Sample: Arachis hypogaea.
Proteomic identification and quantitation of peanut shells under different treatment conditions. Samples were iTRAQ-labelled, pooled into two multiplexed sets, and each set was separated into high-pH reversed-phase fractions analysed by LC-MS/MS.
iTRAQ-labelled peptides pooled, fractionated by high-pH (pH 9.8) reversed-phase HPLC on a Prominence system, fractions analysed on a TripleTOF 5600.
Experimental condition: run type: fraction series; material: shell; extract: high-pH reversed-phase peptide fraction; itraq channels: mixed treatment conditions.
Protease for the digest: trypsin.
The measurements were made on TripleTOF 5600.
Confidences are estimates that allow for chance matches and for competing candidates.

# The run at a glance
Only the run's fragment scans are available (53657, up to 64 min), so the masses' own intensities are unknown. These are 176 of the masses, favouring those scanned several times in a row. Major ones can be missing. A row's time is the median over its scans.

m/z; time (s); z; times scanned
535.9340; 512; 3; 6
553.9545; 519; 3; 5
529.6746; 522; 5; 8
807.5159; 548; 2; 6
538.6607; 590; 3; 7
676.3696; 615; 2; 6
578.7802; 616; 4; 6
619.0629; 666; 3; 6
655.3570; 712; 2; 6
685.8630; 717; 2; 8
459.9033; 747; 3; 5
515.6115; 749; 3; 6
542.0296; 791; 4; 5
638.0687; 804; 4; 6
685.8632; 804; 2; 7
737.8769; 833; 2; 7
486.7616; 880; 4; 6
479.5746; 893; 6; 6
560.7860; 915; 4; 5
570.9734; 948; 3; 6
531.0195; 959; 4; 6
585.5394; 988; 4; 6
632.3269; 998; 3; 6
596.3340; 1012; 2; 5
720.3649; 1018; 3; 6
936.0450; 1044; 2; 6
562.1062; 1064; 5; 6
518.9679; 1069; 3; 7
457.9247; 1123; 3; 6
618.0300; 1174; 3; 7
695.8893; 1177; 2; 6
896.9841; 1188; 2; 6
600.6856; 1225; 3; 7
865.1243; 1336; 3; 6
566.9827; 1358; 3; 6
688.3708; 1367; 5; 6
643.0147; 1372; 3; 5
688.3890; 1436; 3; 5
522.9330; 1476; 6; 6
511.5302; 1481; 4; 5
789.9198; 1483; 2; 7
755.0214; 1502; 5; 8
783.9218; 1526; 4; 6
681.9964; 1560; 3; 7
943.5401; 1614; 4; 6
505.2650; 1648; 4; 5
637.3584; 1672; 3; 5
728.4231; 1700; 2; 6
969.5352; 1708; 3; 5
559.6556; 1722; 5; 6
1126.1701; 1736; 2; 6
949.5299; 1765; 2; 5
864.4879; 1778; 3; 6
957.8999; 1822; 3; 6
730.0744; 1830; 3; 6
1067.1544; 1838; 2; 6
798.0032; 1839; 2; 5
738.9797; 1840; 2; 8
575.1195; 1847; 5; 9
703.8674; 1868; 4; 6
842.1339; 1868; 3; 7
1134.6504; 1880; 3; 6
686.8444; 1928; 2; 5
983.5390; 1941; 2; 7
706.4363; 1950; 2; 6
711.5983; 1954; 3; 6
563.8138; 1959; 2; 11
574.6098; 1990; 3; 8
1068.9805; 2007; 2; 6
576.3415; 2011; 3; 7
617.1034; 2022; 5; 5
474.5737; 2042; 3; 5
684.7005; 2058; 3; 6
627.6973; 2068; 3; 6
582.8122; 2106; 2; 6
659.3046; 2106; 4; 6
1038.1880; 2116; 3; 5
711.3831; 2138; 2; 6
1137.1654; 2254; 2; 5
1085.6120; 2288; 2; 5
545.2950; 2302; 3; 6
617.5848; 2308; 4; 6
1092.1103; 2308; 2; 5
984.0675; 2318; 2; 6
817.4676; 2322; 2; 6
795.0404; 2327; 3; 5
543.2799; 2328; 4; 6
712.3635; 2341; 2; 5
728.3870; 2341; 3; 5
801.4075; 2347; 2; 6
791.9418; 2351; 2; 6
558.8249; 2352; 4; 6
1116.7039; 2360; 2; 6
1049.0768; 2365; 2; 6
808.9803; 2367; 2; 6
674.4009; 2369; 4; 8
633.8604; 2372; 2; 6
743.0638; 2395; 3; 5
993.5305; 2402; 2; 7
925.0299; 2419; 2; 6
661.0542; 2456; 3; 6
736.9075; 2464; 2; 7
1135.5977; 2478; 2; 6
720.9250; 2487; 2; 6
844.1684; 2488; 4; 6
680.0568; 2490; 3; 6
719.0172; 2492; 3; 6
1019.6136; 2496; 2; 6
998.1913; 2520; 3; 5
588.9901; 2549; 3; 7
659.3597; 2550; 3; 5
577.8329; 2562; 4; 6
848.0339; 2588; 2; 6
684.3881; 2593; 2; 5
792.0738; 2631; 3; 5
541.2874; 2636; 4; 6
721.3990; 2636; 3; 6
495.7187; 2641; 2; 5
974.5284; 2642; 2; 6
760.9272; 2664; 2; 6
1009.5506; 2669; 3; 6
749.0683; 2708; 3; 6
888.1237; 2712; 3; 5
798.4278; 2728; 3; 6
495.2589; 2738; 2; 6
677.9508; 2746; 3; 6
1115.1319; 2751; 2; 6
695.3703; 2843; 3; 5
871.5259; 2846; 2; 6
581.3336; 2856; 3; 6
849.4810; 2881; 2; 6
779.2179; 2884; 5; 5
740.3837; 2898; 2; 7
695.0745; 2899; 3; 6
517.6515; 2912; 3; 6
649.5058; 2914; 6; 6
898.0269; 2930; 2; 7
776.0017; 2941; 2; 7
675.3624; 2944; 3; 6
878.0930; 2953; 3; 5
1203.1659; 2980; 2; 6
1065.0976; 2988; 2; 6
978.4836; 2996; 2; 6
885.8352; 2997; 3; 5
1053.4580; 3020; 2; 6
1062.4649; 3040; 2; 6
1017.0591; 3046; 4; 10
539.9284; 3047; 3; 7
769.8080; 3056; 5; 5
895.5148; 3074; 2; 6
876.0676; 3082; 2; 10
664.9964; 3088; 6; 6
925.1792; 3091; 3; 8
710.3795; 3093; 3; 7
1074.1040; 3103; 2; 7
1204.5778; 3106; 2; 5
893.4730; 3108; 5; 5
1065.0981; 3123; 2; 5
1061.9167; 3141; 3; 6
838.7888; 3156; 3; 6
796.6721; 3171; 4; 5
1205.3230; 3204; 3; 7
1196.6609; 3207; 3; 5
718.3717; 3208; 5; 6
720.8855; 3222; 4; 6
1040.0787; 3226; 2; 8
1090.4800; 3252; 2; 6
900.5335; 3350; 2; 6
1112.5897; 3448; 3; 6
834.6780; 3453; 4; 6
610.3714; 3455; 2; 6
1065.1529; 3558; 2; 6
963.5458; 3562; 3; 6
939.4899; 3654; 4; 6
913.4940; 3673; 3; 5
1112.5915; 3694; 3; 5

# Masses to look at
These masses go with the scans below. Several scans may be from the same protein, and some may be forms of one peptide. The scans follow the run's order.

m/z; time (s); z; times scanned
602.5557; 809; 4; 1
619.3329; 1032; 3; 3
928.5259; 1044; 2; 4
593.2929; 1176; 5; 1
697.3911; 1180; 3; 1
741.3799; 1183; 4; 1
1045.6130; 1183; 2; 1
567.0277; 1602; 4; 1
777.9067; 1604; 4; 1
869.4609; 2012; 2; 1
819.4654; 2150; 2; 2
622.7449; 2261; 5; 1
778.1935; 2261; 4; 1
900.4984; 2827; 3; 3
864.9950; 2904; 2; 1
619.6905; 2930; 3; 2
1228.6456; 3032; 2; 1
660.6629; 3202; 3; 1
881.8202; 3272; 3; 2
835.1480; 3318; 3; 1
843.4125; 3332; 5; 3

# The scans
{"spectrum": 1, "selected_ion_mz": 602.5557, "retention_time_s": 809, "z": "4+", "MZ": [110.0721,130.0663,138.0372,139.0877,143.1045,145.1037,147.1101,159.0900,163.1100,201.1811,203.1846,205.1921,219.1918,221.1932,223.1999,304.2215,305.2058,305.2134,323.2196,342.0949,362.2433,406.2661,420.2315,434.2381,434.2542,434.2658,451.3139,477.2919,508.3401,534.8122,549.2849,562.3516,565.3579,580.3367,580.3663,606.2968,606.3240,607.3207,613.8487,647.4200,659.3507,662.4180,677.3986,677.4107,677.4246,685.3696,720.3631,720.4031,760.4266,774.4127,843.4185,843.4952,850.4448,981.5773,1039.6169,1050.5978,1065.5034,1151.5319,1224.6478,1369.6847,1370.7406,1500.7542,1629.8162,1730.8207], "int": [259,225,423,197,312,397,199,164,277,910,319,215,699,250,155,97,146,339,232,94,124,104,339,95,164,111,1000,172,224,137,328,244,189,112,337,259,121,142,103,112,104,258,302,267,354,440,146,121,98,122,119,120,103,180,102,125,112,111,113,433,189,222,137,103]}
Candidates:
  (itraq8)-DK(itraq8)ESWDMETPEK(itraq8), probability 99%
From: peptidylprolyl isomerase (Ahy_A09g045817, A0A445BN90)
Interpreted peaks: 159.0900 is imm W, 305.2134 is cleaved tag, 420.2315 is b1, 451.3139 is y1, 534.8122 is b4^2, 562.3516 is y2-H2O, 580.3663 is y2, 677.4107 is y3, 685.3696 is b6^2, 981.5773 is b3, 1050.5978 is b4-H2O, 1500.7542 is b7, 1629.8162 is b8, 1730.8207 is b9

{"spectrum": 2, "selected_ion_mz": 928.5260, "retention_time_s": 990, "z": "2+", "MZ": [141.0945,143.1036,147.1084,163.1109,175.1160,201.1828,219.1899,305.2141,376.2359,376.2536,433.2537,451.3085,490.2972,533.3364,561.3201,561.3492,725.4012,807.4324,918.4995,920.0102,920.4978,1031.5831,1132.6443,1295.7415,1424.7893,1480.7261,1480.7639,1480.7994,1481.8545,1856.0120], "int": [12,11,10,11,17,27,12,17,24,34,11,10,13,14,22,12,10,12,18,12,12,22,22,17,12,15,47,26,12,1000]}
Candidates:
  (itraq8)-AGGAYTLNTASAVTVR, probability 90%
From: 60S ribosomal protein L37a (Ahy_B09g095323, A0A444XEA3)
Interpreted peaks: 175.1160 is y1, 305.2141 is cleaved tag, 376.2536 is b1, 490.2972 is b3, 533.3364 is a4, 561.3201 is b4, 807.4324 is b6-H2O, 918.4995 is y9, 920.0102 is prec-NH3^2, 920.4978 is b7-H2O, 1031.5831 is y10, 1132.6443 is y11, 1480.7639 is y15, 1856.0120 is prec

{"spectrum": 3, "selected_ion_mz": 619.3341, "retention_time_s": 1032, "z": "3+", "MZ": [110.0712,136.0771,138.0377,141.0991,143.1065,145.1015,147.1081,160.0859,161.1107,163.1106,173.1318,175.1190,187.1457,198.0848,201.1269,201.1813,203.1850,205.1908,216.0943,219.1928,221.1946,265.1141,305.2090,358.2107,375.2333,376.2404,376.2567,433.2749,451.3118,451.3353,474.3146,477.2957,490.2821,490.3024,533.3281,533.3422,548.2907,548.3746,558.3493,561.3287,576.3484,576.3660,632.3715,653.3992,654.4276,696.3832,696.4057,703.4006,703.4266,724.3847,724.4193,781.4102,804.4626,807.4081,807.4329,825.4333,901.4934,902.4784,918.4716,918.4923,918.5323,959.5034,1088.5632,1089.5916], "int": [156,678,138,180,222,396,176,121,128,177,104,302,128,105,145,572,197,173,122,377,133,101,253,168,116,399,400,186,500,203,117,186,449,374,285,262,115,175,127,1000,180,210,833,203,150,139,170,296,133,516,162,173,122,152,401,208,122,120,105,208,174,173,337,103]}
The same neutral mass as scan 2, in a different charge state. The peaks in common include that scan's b1, b3, b4, y1 and y9.
Candidates:
  (itraq8)-AGGAYTLNTASAVTVR, probability 99%
From: 60S ribosomal protein L37a (Ahy_B09g095323, A0A444XEA3)
Interpreted peaks: 136.0771 is imm Y, 175.1190 is y1, 358.2107 is y3-NH3, 375.2333 is y3, 376.2567 is b1, 433.2749 is b2, 490.3024 is b3, 561.3287 is b4, 632.3715 is y6, 703.4006 is y7, 724.3847 is b5, 804.4626 is y8, 807.4329 is b6-H2O, 825.4333 is b6, 918.4923 is y9

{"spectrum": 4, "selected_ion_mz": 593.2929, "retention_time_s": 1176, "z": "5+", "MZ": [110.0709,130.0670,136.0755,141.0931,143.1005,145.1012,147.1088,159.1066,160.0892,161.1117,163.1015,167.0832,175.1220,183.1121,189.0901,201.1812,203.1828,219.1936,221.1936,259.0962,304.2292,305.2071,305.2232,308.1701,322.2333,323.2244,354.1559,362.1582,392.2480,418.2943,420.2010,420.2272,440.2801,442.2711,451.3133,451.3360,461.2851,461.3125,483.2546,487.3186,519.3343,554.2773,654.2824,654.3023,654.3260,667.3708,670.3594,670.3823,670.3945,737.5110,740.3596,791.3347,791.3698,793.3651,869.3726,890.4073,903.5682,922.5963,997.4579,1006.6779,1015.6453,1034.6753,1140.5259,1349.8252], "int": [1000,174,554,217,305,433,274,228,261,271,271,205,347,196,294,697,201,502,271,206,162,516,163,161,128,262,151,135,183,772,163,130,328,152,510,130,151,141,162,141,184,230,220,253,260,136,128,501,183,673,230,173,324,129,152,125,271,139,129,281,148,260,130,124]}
Candidates:
  (itraq8)-K(itraq8)PSIVTDPC(cam)SESYVHAYMNR, probability 90%
From: Carboxypeptidase (Ahy_A03g016013, A0A445E1T5)
Interpreted peaks: 110.0709 is imm H, 136.0755 is imm Y, 175.1220 is y1, 308.1701 is int. VHA, 420.2010 is y3, 654.3023 is y5, 737.5110 is b1, 791.3698 is y6, 1034.6753 is b4, 1140.5259 is y9, 1349.8252 is b7

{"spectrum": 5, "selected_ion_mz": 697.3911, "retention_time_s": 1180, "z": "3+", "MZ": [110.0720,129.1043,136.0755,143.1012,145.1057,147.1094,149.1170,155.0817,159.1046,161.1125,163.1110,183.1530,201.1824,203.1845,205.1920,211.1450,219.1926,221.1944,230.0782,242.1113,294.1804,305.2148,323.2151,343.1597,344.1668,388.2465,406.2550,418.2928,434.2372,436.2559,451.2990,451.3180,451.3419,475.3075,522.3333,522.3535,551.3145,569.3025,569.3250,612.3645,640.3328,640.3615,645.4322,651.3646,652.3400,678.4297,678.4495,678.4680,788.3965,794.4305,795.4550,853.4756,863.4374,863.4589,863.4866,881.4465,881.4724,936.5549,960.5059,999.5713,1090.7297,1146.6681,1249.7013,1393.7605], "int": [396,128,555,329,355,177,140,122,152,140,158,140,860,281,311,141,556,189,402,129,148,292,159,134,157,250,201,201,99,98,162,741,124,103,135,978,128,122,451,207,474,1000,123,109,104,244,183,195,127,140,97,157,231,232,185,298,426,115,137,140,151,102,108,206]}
Candidates:
  (itraq8)-TYAPGSPLTGYGVAK(itraq8), probability 99%
From: Enoyl reductase (ER) domain-containing protein (Ahy_A02g009979, A0A445EIN6)
Interpreted peaks: 136.0755 is imm Y, 242.1113 is int. PGS, 305.2148 is cleaved tag, 406.2550 is b1, 451.3180 is y1, 522.3535 is y2, 551.3145 is b2-H2O, 569.3250 is b2, 612.3645 is a3, 640.3615 is b3, 678.4495 is y4, 794.4305 is b5, 853.4756 is a6, 863.4589 is b6-H2O, 881.4724 is b6, 960.5059 is b7-H2O, 999.5713 is y7

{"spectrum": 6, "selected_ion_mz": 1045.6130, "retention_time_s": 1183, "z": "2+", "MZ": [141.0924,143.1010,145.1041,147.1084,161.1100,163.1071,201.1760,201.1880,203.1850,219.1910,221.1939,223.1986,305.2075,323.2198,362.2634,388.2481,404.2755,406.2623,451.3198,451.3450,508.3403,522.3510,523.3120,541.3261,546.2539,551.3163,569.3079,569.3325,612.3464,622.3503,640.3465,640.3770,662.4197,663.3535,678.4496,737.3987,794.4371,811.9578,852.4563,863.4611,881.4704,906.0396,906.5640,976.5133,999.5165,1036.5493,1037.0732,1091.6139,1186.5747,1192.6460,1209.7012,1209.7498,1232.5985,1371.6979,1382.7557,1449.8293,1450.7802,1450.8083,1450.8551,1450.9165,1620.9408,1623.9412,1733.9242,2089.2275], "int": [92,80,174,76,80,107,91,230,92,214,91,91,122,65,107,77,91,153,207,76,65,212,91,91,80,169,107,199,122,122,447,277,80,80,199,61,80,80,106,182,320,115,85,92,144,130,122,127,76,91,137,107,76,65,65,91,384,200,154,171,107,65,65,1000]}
The same neutral mass as scan 5, at another charge and at about the same time. Shared peaks include that scan's b1, b2, b5, b6, y1, y2 and y4.
Candidates:
  (itraq8)-TYAPGSPLTGYGVAK(itraq8), probability 99%
From: Enoyl reductase (ER) domain-containing protein (Ahy_A02g009979, A0A445EIN6)
Interpreted peaks: 406.2623 is b1, 451.3198 is y1, 522.3510 is y2, 541.3261 is a2, 551.3163 is b2-H2O, 569.3325 is b2, 622.3503 is b3-H2O, 678.4496 is y4, 794.4371 is b5, 863.4611 is b6-H2O, 881.4704 is b6, 1037.0732 is prec-NH3^2, 1091.6139 is b8, 1192.6460 is b9, 1209.7012 is y9, 1450.8083 is y12

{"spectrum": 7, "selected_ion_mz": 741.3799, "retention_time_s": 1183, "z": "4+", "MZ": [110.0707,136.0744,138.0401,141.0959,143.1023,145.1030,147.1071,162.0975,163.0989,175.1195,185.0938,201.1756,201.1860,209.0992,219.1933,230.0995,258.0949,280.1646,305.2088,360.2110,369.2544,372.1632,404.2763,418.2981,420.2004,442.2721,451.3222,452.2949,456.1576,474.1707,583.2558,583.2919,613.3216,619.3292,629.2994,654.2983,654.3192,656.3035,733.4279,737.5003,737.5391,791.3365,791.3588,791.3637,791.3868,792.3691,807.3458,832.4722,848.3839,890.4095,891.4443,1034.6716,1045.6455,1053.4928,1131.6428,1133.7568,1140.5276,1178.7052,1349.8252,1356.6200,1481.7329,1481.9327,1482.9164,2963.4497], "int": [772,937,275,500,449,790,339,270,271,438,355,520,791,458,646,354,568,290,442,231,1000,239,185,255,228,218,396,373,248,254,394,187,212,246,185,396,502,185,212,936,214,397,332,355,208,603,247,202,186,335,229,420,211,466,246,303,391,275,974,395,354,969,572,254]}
Same neutral mass as scan 4, in a different charge state and at about the same time. The peaks in common include scan 4's b1, b4, b7, y1, y3, y5, y6 and y9.
Candidates:
  (itraq8)-K(itraq8)PSIVTDPC(cam)SESYVHAYMNR, probability 99%
From: Carboxypeptidase (Ahy_A03g016013, A0A445E1T5)
Interpreted peaks: 110.0707 is imm H, 136.0744 is imm Y, 175.1195 is y1, 369.2544 is b1^2, 420.2004 is y3, 452.2949 is b3-H2O^2, 583.2558 is y4, 613.3216 is int. PSIVTD, 654.2983 is y5, 737.5003 is b1, 791.3637 is y6, 807.3458 is y13^2, 1034.6716 is b4, 1053.4928 is y8, 1133.7568 is b5, 1140.5276 is y9, 1349.8252 is b7, 1356.6200 is y11

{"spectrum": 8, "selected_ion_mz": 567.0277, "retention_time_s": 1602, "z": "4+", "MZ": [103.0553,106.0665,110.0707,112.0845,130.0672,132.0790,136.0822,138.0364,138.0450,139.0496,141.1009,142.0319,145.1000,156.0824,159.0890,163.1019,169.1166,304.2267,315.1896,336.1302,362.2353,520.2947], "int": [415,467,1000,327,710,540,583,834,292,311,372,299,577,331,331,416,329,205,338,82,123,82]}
Candidates: unassigned

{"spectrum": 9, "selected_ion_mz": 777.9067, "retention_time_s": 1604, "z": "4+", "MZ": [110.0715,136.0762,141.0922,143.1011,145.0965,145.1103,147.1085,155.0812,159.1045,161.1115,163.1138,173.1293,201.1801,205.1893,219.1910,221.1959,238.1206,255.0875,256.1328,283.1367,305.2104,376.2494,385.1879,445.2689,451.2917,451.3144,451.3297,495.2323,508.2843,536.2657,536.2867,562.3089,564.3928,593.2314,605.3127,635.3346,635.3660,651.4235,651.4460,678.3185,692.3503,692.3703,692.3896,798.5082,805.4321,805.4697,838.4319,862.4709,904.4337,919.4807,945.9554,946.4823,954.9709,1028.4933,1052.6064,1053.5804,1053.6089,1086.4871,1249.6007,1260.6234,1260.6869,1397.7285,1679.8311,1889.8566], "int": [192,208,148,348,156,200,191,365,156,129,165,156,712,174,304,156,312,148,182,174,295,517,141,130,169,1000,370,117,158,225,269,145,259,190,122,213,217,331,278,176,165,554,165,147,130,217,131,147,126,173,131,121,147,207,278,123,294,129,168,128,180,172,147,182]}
Candidates:
  (itraq8)-AC(cam)VGIGGPEDHPGQQTFPGTFSIK(itraq8), probability 99%
From: Uncharacterized protein (Ahy_B05g074262, A0A444YYD4)
Interpreted peaks: 110.0715 is imm H, 305.2104 is cleaved tag, 376.2494 is b1, 451.3144 is y1, 508.2843 is a2, 536.2867 is b2, 564.3928 is y2, 651.4235 is y3, 692.3703 is b4, 798.5082 is y4, 805.4697 is b5, 862.4709 is b6, 904.4337 is b15^2, 919.4807 is b7, 945.9554 is b16-H2O^2, 954.9709 is b16^2, 1028.4933 is b17^2, 1053.6089 is y7, 1260.6234 is b10, 1679.8311 is b14

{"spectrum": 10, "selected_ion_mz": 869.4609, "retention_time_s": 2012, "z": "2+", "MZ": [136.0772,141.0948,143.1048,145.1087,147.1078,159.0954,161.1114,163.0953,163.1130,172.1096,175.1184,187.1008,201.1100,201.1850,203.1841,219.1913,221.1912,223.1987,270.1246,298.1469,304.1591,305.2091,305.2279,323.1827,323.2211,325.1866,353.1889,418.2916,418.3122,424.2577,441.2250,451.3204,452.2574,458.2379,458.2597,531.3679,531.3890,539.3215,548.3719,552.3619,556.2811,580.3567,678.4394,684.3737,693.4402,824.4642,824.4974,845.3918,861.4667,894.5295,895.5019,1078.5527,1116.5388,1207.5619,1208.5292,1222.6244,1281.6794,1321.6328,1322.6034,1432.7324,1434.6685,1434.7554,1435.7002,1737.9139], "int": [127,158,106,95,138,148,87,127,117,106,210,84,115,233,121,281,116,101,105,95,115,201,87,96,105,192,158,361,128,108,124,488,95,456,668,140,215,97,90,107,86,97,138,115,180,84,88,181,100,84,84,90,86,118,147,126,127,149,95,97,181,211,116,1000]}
Candidates:
  (itraq8)-IIFTNGSQDPWR, probability 70%
  another sequence or form, probability 30%
From: Putative serine protease (DS421_19g670170, A0A6B9VEQ8), if the peptide is right
Interpreted peaks: 175.1184 is y1, 418.2916 is b1, 441.2250 is y3-NH3, 458.2597 is y3, 531.3890 is b2, 678.4394 is b3, 845.3918 is y7, 1207.5619 is y10

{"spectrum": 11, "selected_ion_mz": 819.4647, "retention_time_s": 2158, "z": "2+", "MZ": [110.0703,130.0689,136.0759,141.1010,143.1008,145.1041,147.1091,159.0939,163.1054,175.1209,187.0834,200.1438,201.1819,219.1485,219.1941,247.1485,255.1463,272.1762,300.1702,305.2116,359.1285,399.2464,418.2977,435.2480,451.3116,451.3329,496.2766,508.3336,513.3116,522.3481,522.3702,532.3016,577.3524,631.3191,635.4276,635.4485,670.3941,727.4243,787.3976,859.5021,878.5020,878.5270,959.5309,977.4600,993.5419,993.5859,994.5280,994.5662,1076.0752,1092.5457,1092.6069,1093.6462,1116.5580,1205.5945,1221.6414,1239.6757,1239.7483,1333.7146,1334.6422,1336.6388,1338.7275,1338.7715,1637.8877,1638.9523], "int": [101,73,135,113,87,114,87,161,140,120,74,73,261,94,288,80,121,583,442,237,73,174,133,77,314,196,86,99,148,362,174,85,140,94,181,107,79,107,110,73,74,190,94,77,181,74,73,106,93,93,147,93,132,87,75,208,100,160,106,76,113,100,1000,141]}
Candidates:
  WIVFVDNEIAK(itraq8), probability 99%
From: Uncharacterized protein (Ahy_B05g074262, A0A444YYD4)
Interpreted peaks: 159.0939 is imm W, 272.1762 is a2, 300.1702 is b2, 305.2116 is cleaved tag, 399.2464 is b3, 451.3116 is y1, 522.3481 is y2, 635.4485 is y3, 878.5270 is y5, 993.5419 is y6, 1092.6069 is y7, 1116.5580 is b9, 1239.6757 is y8, 1338.7715 is y9

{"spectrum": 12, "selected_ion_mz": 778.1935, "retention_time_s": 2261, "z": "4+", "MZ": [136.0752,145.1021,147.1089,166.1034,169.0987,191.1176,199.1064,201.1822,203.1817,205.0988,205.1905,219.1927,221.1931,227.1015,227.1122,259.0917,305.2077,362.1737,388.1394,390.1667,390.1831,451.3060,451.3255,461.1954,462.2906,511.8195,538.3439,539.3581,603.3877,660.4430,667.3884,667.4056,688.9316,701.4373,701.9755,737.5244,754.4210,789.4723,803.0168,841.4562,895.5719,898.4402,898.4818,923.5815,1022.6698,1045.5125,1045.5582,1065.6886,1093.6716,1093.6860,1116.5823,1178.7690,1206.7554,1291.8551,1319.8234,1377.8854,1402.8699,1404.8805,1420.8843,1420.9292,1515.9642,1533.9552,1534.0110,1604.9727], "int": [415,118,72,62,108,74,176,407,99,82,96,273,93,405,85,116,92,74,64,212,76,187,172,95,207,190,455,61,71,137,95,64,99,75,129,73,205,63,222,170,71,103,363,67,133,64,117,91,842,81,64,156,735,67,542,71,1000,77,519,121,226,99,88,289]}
Candidates:
  (itraq8)-K(itraq8)GEVALLTIAPEYAFGSSESK(itraq8), probability 99%
From: peptidylprolyl isomerase (Ahy_A09g045817, A0A445BN90)
Interpreted peaks: 136.0752 is imm Y, 169.0987 is int. AP, 199.1064 is int. PE-CO, 205.0988 is int. FG, 227.1015 is int. PE, 390.1667 is int. PEY, 451.3255 is y1, 462.2906 is b3^2, 511.8195 is b4^2, 538.3439 is y2, 667.3884 is y3, 737.5244 is b1, 754.4210 is y4, 803.0168 is b10^2, 841.4562 is y5, 895.5719 is a3, 898.4818 is y6, 923.5815 is b3, 1045.5582 is y7, 1065.6886 is a5, 1093.6860 is b5, 1116.5823 is y8, 1178.7690 is a6, 1206.7554 is b6, 1402.8699 is b8-H2O, 1420.8843 is b8, 1515.9642 is b9-H2O, 1533.9552 is b9

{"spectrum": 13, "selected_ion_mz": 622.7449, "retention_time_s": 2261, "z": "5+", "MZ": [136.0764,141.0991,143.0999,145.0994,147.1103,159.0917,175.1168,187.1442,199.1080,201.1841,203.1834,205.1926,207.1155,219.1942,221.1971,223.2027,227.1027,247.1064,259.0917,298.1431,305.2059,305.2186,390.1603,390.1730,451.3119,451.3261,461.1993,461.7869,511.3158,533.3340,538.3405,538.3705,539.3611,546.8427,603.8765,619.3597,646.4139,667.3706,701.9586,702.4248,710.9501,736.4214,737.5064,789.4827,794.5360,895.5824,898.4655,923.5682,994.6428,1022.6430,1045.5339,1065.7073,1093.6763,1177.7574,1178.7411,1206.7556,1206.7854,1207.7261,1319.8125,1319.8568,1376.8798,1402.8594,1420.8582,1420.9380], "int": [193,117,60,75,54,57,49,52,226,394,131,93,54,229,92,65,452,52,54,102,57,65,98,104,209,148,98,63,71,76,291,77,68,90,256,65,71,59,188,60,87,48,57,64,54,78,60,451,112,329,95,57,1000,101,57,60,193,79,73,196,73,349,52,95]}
The same neutral mass as scan 12, at another charge and at about the same time. Recurring here: that scan's b3, b5, b6, b8, y2 and y6.
Candidates:
  (itraq8)-K(itraq8)GEVALLTIAPEYAFGSSESK(itraq8), probability 99%
From: peptidylprolyl isomerase (Ahy_A09g045817, A0A445BN90)
Interpreted peaks: 136.0764 is imm Y, 199.1080 is int. PE-CO, 227.1027 is int. PE, 390.1603 is int. PEY, 451.3119 is y1, 461.1993 is int. APEY, 538.3405 is y2, 603.8765 is b6^2, 619.3597 is prec-NH3^5, 701.9586 is b8-H2O^2, 702.4248 is b8-NH3^2, 710.9501 is b8^2, 736.4214 is y4-H2O, 737.5064 is b1, 794.5360 is b2, 895.5824 is a3, 898.4655 is y6, 923.5682 is b3, 994.6428 is a4, 1022.6430 is b4, 1045.5339 is y7, 1093.6763 is b5, 1206.7556 is b6, 1319.8568 is b7, 1402.8594 is b8-H2O, 1420.8582 is b8

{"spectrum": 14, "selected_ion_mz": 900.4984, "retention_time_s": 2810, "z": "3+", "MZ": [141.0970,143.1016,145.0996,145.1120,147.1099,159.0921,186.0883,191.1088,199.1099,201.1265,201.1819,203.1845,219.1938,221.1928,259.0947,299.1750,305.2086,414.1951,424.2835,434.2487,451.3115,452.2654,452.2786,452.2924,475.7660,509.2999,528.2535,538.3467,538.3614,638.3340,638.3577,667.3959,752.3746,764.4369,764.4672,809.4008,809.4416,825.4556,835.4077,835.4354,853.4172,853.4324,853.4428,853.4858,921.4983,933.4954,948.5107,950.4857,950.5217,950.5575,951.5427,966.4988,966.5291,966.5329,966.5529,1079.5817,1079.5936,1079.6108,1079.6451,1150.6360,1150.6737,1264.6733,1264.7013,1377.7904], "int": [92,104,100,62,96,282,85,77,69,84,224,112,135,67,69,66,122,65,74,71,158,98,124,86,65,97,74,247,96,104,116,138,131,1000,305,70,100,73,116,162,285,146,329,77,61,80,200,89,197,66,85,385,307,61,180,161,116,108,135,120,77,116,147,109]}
Candidates:
  (itraq8)-FGENTIIANIDTGVWPESK(itraq8), probability 99%
From: a variant or close relative of Subtilisin-like protease (Ahy_B04g073476, A0A444ZQH8)
Interpreted peaks: 159.0921 is imm W, 186.0883 is int. AN, 305.2086 is cleaved tag, 414.1951 is int. ANID, 424.2835 is a1, 451.3115 is y1, 452.2786 is b1, 475.7660 is y5^2, 509.2999 is b2, 538.3467 is y2, 638.3340 is b3, 667.3959 is y3, 752.3746 is b4, 764.4369 is y4, 835.4354 is b5-H2O, 853.4324 is b5, 933.4954 is y5-NH3, 948.5107 is b6-H2O, 950.5217 is y5, 966.5291 is b6, 1079.6108 is b7, 1150.6360 is b8, 1264.6733 is b9, 1377.7904 is b10

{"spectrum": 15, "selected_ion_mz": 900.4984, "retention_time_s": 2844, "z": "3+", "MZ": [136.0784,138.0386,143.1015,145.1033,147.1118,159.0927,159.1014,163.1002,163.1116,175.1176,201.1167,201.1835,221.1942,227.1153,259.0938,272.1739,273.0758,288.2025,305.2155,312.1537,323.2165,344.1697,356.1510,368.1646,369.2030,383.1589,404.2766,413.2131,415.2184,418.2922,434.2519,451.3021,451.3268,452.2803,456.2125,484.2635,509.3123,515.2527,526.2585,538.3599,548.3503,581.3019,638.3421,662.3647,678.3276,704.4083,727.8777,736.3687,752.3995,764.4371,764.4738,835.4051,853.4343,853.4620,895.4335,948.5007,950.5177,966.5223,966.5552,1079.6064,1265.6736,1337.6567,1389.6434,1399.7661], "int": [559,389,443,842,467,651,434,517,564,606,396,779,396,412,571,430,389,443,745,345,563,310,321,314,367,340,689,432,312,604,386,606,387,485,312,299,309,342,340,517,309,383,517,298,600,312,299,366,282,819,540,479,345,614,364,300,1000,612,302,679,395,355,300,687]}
Same precursor as scan 14. Shared peaks include that scan's b2, b3, b5, b6, b7, y2, y4 and y5.
Candidates:
  (itraq8)-FGENTIIANIDTGVWPESK(itraq8), probability 99%
From: a variant or close relative of Subtilisin-like protease (Ahy_B04g073476, A0A444ZQH8)
Interpreted peaks: 159.0927 is imm W, 305.2155 is cleaved tag, 451.3268 is y1, 452.2803 is b1, 509.3123 is b2, 538.3599 is y2, 638.3421 is b3, 752.3995 is b4, 764.4371 is y4, 853.4343 is b5, 948.5007 is b6-H2O, 950.5177 is y5, 966.5223 is b6, 1079.6064 is b7

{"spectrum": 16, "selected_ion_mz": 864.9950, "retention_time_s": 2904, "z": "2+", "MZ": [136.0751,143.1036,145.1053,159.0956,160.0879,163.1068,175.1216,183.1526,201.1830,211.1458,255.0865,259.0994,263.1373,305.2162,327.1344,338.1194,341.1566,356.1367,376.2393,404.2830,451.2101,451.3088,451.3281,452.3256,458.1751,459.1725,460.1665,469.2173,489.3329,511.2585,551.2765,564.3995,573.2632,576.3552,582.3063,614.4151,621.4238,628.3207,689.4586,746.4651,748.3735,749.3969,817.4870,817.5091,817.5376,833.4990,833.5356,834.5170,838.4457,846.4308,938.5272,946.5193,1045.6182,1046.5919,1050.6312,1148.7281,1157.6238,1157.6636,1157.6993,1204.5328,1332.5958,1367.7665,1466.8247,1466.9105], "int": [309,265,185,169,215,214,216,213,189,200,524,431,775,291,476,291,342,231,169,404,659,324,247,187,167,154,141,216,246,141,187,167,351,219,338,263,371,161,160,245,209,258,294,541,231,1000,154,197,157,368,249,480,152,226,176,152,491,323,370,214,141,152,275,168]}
Candidates:
  (itraq8)-AISIGAPNEPIVPF, probability 99%
From: Enoyl reductase (ER) domain-containing protein (Ahy_B03g068011, A0A445A8Q3)
Interpreted peaks: 263.1373 is y2, 489.3329 is b2, 576.3552 is b3, 689.4586 is b4, 746.4651 is b5, 817.5091 is b6, 1157.6636 is b9, 1367.7665 is b11, 1466.8247 is b12

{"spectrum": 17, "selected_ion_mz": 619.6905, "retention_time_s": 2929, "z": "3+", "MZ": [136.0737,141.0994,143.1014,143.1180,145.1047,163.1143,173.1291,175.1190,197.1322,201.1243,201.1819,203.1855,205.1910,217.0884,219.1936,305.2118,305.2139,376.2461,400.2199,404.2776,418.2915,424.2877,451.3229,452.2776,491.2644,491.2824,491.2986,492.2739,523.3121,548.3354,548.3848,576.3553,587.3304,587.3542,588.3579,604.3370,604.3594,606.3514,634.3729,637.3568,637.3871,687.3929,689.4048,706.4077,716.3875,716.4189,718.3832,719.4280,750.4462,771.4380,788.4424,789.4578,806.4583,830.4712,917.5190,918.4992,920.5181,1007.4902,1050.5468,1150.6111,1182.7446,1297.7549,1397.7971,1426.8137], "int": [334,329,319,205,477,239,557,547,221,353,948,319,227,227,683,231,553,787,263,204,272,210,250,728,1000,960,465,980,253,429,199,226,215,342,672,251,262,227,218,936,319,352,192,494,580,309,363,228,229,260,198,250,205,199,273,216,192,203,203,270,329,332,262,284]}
Candidates:
  (itraq8)-FANIK(itraq8)DELSLV, probability 90%
From: Zeta-carotene desaturase (Ahy_A09g044218, A0A445BJQ8)
Interpreted peaks: 305.2118 is cleaved tag, 424.2877 is a1, 452.2776 is b1, 523.3121 is b2, 637.3568 is b3, 750.4462 is b4, 1182.7446 is b5, 1297.7549 is b6, 1426.8137 is b7

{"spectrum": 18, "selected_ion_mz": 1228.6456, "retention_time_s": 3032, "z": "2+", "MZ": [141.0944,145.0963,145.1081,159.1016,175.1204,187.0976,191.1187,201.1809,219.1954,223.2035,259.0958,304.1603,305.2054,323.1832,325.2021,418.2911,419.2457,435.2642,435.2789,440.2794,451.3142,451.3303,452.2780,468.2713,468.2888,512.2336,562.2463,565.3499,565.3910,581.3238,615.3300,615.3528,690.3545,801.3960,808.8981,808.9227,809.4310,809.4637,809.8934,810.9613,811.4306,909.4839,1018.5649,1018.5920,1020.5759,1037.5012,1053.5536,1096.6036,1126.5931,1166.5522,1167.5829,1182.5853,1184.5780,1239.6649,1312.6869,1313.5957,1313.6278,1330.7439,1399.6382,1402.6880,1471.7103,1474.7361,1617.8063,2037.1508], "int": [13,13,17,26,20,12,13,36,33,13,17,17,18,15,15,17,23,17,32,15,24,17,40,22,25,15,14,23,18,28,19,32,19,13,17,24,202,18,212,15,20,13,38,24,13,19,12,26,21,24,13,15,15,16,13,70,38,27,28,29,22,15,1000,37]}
Candidates:
  (itraq8)-YFPEGIDIYFENVGGK(itraq8), probability 90%
From: Enoyl reductase (ER) domain-containing protein (Ahy_A02g009979, A0A445EIN6)
Interpreted peaks: 440.2794 is a1, 451.3142 is y1, 468.2713 is b1, 565.3499 is y3, 615.3528 is b2, 1126.5931 is b7, 1239.6649 is b8, 1330.7439 is y9

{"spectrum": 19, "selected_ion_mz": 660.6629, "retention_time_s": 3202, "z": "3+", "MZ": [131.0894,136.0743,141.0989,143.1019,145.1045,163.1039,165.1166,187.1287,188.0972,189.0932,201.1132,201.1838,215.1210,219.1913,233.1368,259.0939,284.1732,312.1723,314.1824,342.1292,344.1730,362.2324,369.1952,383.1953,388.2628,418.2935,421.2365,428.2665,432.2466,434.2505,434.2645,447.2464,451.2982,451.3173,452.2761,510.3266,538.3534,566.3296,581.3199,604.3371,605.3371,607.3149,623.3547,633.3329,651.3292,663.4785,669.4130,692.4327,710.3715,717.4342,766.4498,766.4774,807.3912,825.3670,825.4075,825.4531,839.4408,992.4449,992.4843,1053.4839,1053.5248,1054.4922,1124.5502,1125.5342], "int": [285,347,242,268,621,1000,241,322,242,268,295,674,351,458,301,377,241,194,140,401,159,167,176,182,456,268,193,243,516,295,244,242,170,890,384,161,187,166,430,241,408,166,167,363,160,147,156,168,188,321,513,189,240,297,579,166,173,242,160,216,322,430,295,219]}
Candidates: no confident match

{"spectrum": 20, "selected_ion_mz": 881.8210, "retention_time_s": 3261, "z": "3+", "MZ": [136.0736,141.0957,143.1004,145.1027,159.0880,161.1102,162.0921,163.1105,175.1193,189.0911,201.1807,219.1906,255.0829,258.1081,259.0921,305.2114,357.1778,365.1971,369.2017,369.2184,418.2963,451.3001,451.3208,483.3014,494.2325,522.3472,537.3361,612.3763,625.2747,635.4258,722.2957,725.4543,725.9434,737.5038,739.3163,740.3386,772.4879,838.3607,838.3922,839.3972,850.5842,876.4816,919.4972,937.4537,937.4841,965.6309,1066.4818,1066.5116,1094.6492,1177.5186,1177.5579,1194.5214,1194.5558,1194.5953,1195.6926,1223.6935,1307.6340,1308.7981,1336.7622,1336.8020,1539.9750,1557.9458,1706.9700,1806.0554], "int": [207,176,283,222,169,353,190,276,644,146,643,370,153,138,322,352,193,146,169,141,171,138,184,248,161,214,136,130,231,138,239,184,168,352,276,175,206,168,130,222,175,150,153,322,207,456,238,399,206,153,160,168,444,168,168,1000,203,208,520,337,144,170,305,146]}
Candidates:
  (itraq8)-K(itraq8)IDEEILQEVVNMGFDR, probability 50%
  (itraq8)-K(itraq8)IDEELLQEVVNMGFDR, probability 50%
From: non-specific serine/threonine protein kinase (Ahy_B04g073221, A0A444ZPV8)
Interpreted peaks for the first candidate: 175.1193 is y1, 258.1081 is int. QE, 259.0921 is int. EE, 305.2114 is cleaved tag, 357.1778 is int. QEV, 494.2325 is y4, 625.2747 is y5, 722.2957 is y6-NH3, 725.4543 is b7^2, 737.5038 is b1, 739.3163 is y6, 838.3922 is y7, 850.5842 is b2, 937.4537 is y8, 965.6309 is b3, 1066.5116 is y9, 1094.6492 is b4, 1177.5186 is y10-NH3, 1194.5558 is y10, 1223.6935 is b5, 1307.6340 is y11, 1308.7981 is a6, 1336.8020 is b6, 1706.9700 is b9, 1806.0554 is b10

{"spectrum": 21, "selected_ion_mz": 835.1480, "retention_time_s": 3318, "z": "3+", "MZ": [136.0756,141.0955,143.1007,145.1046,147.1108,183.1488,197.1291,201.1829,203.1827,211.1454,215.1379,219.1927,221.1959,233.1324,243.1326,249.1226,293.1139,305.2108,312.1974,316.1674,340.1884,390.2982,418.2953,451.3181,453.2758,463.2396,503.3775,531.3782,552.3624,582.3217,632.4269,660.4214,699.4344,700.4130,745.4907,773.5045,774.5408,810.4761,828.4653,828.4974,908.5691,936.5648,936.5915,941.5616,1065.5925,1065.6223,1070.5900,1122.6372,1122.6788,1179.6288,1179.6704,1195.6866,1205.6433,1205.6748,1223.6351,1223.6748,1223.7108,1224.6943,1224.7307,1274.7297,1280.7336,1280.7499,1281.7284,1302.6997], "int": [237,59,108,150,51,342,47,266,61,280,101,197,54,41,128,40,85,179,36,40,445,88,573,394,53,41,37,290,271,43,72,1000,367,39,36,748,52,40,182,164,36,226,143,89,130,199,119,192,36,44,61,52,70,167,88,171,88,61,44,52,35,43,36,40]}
Candidates:
  (itraq8)-ILEIYEGTPLEIEFTK(itraq8), probability 99%
From: Uncharacterized protein (Ahy_B05g074262, A0A444YYD4)
Interpreted peaks: 136.0756 is imm Y, 183.1488 is int. PL-CO, 211.1454 is int. PL, 215.1379 is int. LE-CO, 243.1326 is int. LE, 249.1226 is int. FT, 293.1139 is int. YE, 305.2108 is cleaved tag, 340.1884 is int. PLE, 390.2982 is a1, 418.2953 is b1, 451.3181 is y1, 503.3775 is a2, 531.3782 is b2, 552.3624 is y2, 632.4269 is a3, 660.4214 is b3, 699.4344 is y3, 773.5045 is b4, 810.4761 is y4-H2O, 828.4653 is y4, 908.5691 is a5, 936.5648 is b5, 941.5616 is y5, 1065.6223 is b6, 1070.5900 is y6, 1122.6372 is b7, 1195.6866 is a8, 1205.6748 is b8-H2O, 1223.6748 is b8, 1280.7336 is y8, 1281.7284 is y8 isotope, 1302.6997 is b9-H2O

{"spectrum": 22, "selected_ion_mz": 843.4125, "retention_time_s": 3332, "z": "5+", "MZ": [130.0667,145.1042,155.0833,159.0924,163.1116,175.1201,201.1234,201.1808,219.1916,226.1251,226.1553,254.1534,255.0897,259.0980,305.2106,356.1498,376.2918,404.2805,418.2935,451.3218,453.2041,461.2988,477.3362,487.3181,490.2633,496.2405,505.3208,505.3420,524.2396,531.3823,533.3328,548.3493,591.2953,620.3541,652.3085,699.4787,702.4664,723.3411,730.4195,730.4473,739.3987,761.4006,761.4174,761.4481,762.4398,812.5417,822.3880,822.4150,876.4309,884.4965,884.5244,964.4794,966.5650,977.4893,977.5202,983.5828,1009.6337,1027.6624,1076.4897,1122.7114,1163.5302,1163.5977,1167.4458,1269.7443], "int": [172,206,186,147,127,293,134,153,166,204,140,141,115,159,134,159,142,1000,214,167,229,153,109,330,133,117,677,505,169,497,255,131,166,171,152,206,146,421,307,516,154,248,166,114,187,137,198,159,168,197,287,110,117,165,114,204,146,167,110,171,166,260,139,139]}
Candidates: none found

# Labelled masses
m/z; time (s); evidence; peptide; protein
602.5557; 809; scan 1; (itraq8)-DK(itraq8)ESWDMETPEK(itraq8); peptidylprolyl isomerase (A0A445BN90)
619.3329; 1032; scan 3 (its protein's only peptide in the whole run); (itraq8)-AGGAYTLNTASAVTVR; 60S ribosomal protein L37a (A0A444XEA3) (rests on one peptide)
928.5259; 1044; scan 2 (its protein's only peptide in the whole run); (itraq8)-AGGAYTLNTASAVTVR; 60S ribosomal protein L37a (A0A444XEA3) (rests on one peptide)
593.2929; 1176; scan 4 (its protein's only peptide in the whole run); (itraq8)-K(itraq8)PSIVTDPC(cam)SESYVHAYMNR; Carboxypeptidase (A0A445E1T5) (rests on one peptide)
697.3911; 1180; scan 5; (itraq8)-TYAPGSPLTGYGVAK(itraq8); Enoyl reductase (ER) domain-containing protein (A0A445EIN6)
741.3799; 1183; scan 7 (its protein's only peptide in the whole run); (itraq8)-K(itraq8)PSIVTDPC(cam)SESYVHAYMNR; Carboxypeptidase (A0A445E1T5) (rests on one peptide)
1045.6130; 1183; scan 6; (itraq8)-TYAPGSPLTGYGVAK(itraq8); Enoyl reductase (ER) domain-containing protein (A0A445EIN6)
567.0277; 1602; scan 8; unknown; -
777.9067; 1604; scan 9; (itraq8)-AC(cam)VGIGGPEDHPGQQTFPGTFSIK(itraq8); Uncharacterized protein (A0A444YYD4)
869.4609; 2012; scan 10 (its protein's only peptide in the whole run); (itraq8)-IIFTNGSQDPWR (uncertain); Putative serine protease (A0A6B9VEQ8), if the peptide is right (rests on one peptide)
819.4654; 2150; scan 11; WIVFVDNEIAK(itraq8); Uncharacterized protein (A0A444YYD4)
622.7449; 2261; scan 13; (itraq8)-K(itraq8)GEVALLTIAPEYAFGSSESK(itraq8); peptidylprolyl isomerase (A0A445BN90)
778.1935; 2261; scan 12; (itraq8)-K(itraq8)GEVALLTIAPEYAFGSSESK(itraq8); peptidylprolyl isomerase (A0A445BN90)
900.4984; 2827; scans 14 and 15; (itraq8)-FGENTIIANIDTGVWPESK(itraq8); a variant or close relative of Subtilisin-like protease (A0A444ZQH8)
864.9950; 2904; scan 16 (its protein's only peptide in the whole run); (itraq8)-AISIGAPNEPIVPF; Enoyl reductase (ER) domain-containing protein (A0A445A8Q3) (rests on one peptide)
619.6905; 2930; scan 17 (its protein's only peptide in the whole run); (itraq8)-FANIK(itraq8)DELSLV; Zeta-carotene desaturase (A0A445BJQ8) (rests on one peptide)
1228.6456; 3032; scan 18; (itraq8)-YFPEGIDIYFENVGGK(itraq8); Enoyl reductase (ER) domain-containing protein (A0A445EIN6)
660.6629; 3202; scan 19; unknown; -
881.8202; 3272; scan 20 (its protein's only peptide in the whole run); (itraq8)-K(itraq8)IDEEILQEVVNMGFDR (I or L uncertain); non-specific serine/threonine protein kinase (A0A444ZPV8) (rests on one peptide)
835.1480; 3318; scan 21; (itraq8)-ILEIYEGTPLEIEFTK(itraq8); Uncharacterized protein (A0A444YYD4)
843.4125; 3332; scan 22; unknown; -

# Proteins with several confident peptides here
- Scans 1, 12 and 13: 2 peptides of peptidylprolyl isomerase (Ahy_A09g045817, A0A445BN90). These scans cover residues 348-368 and 392-403 of its 575 residues.
- Scans 5, 6 and 18: 2 peptides of Enoyl reductase (ER) domain-containing protein (Ahy_A02g009979, A0A445EIN6). These scans cover residues 70-84 and 219-234 of its 694 residues.
- Scans 9, 11 and 21: 3 peptides of Uncharacterized protein (Ahy_B05g074262, A0A444YYD4). These scans cover residues 86-101 and 111-145 of its 359 residues.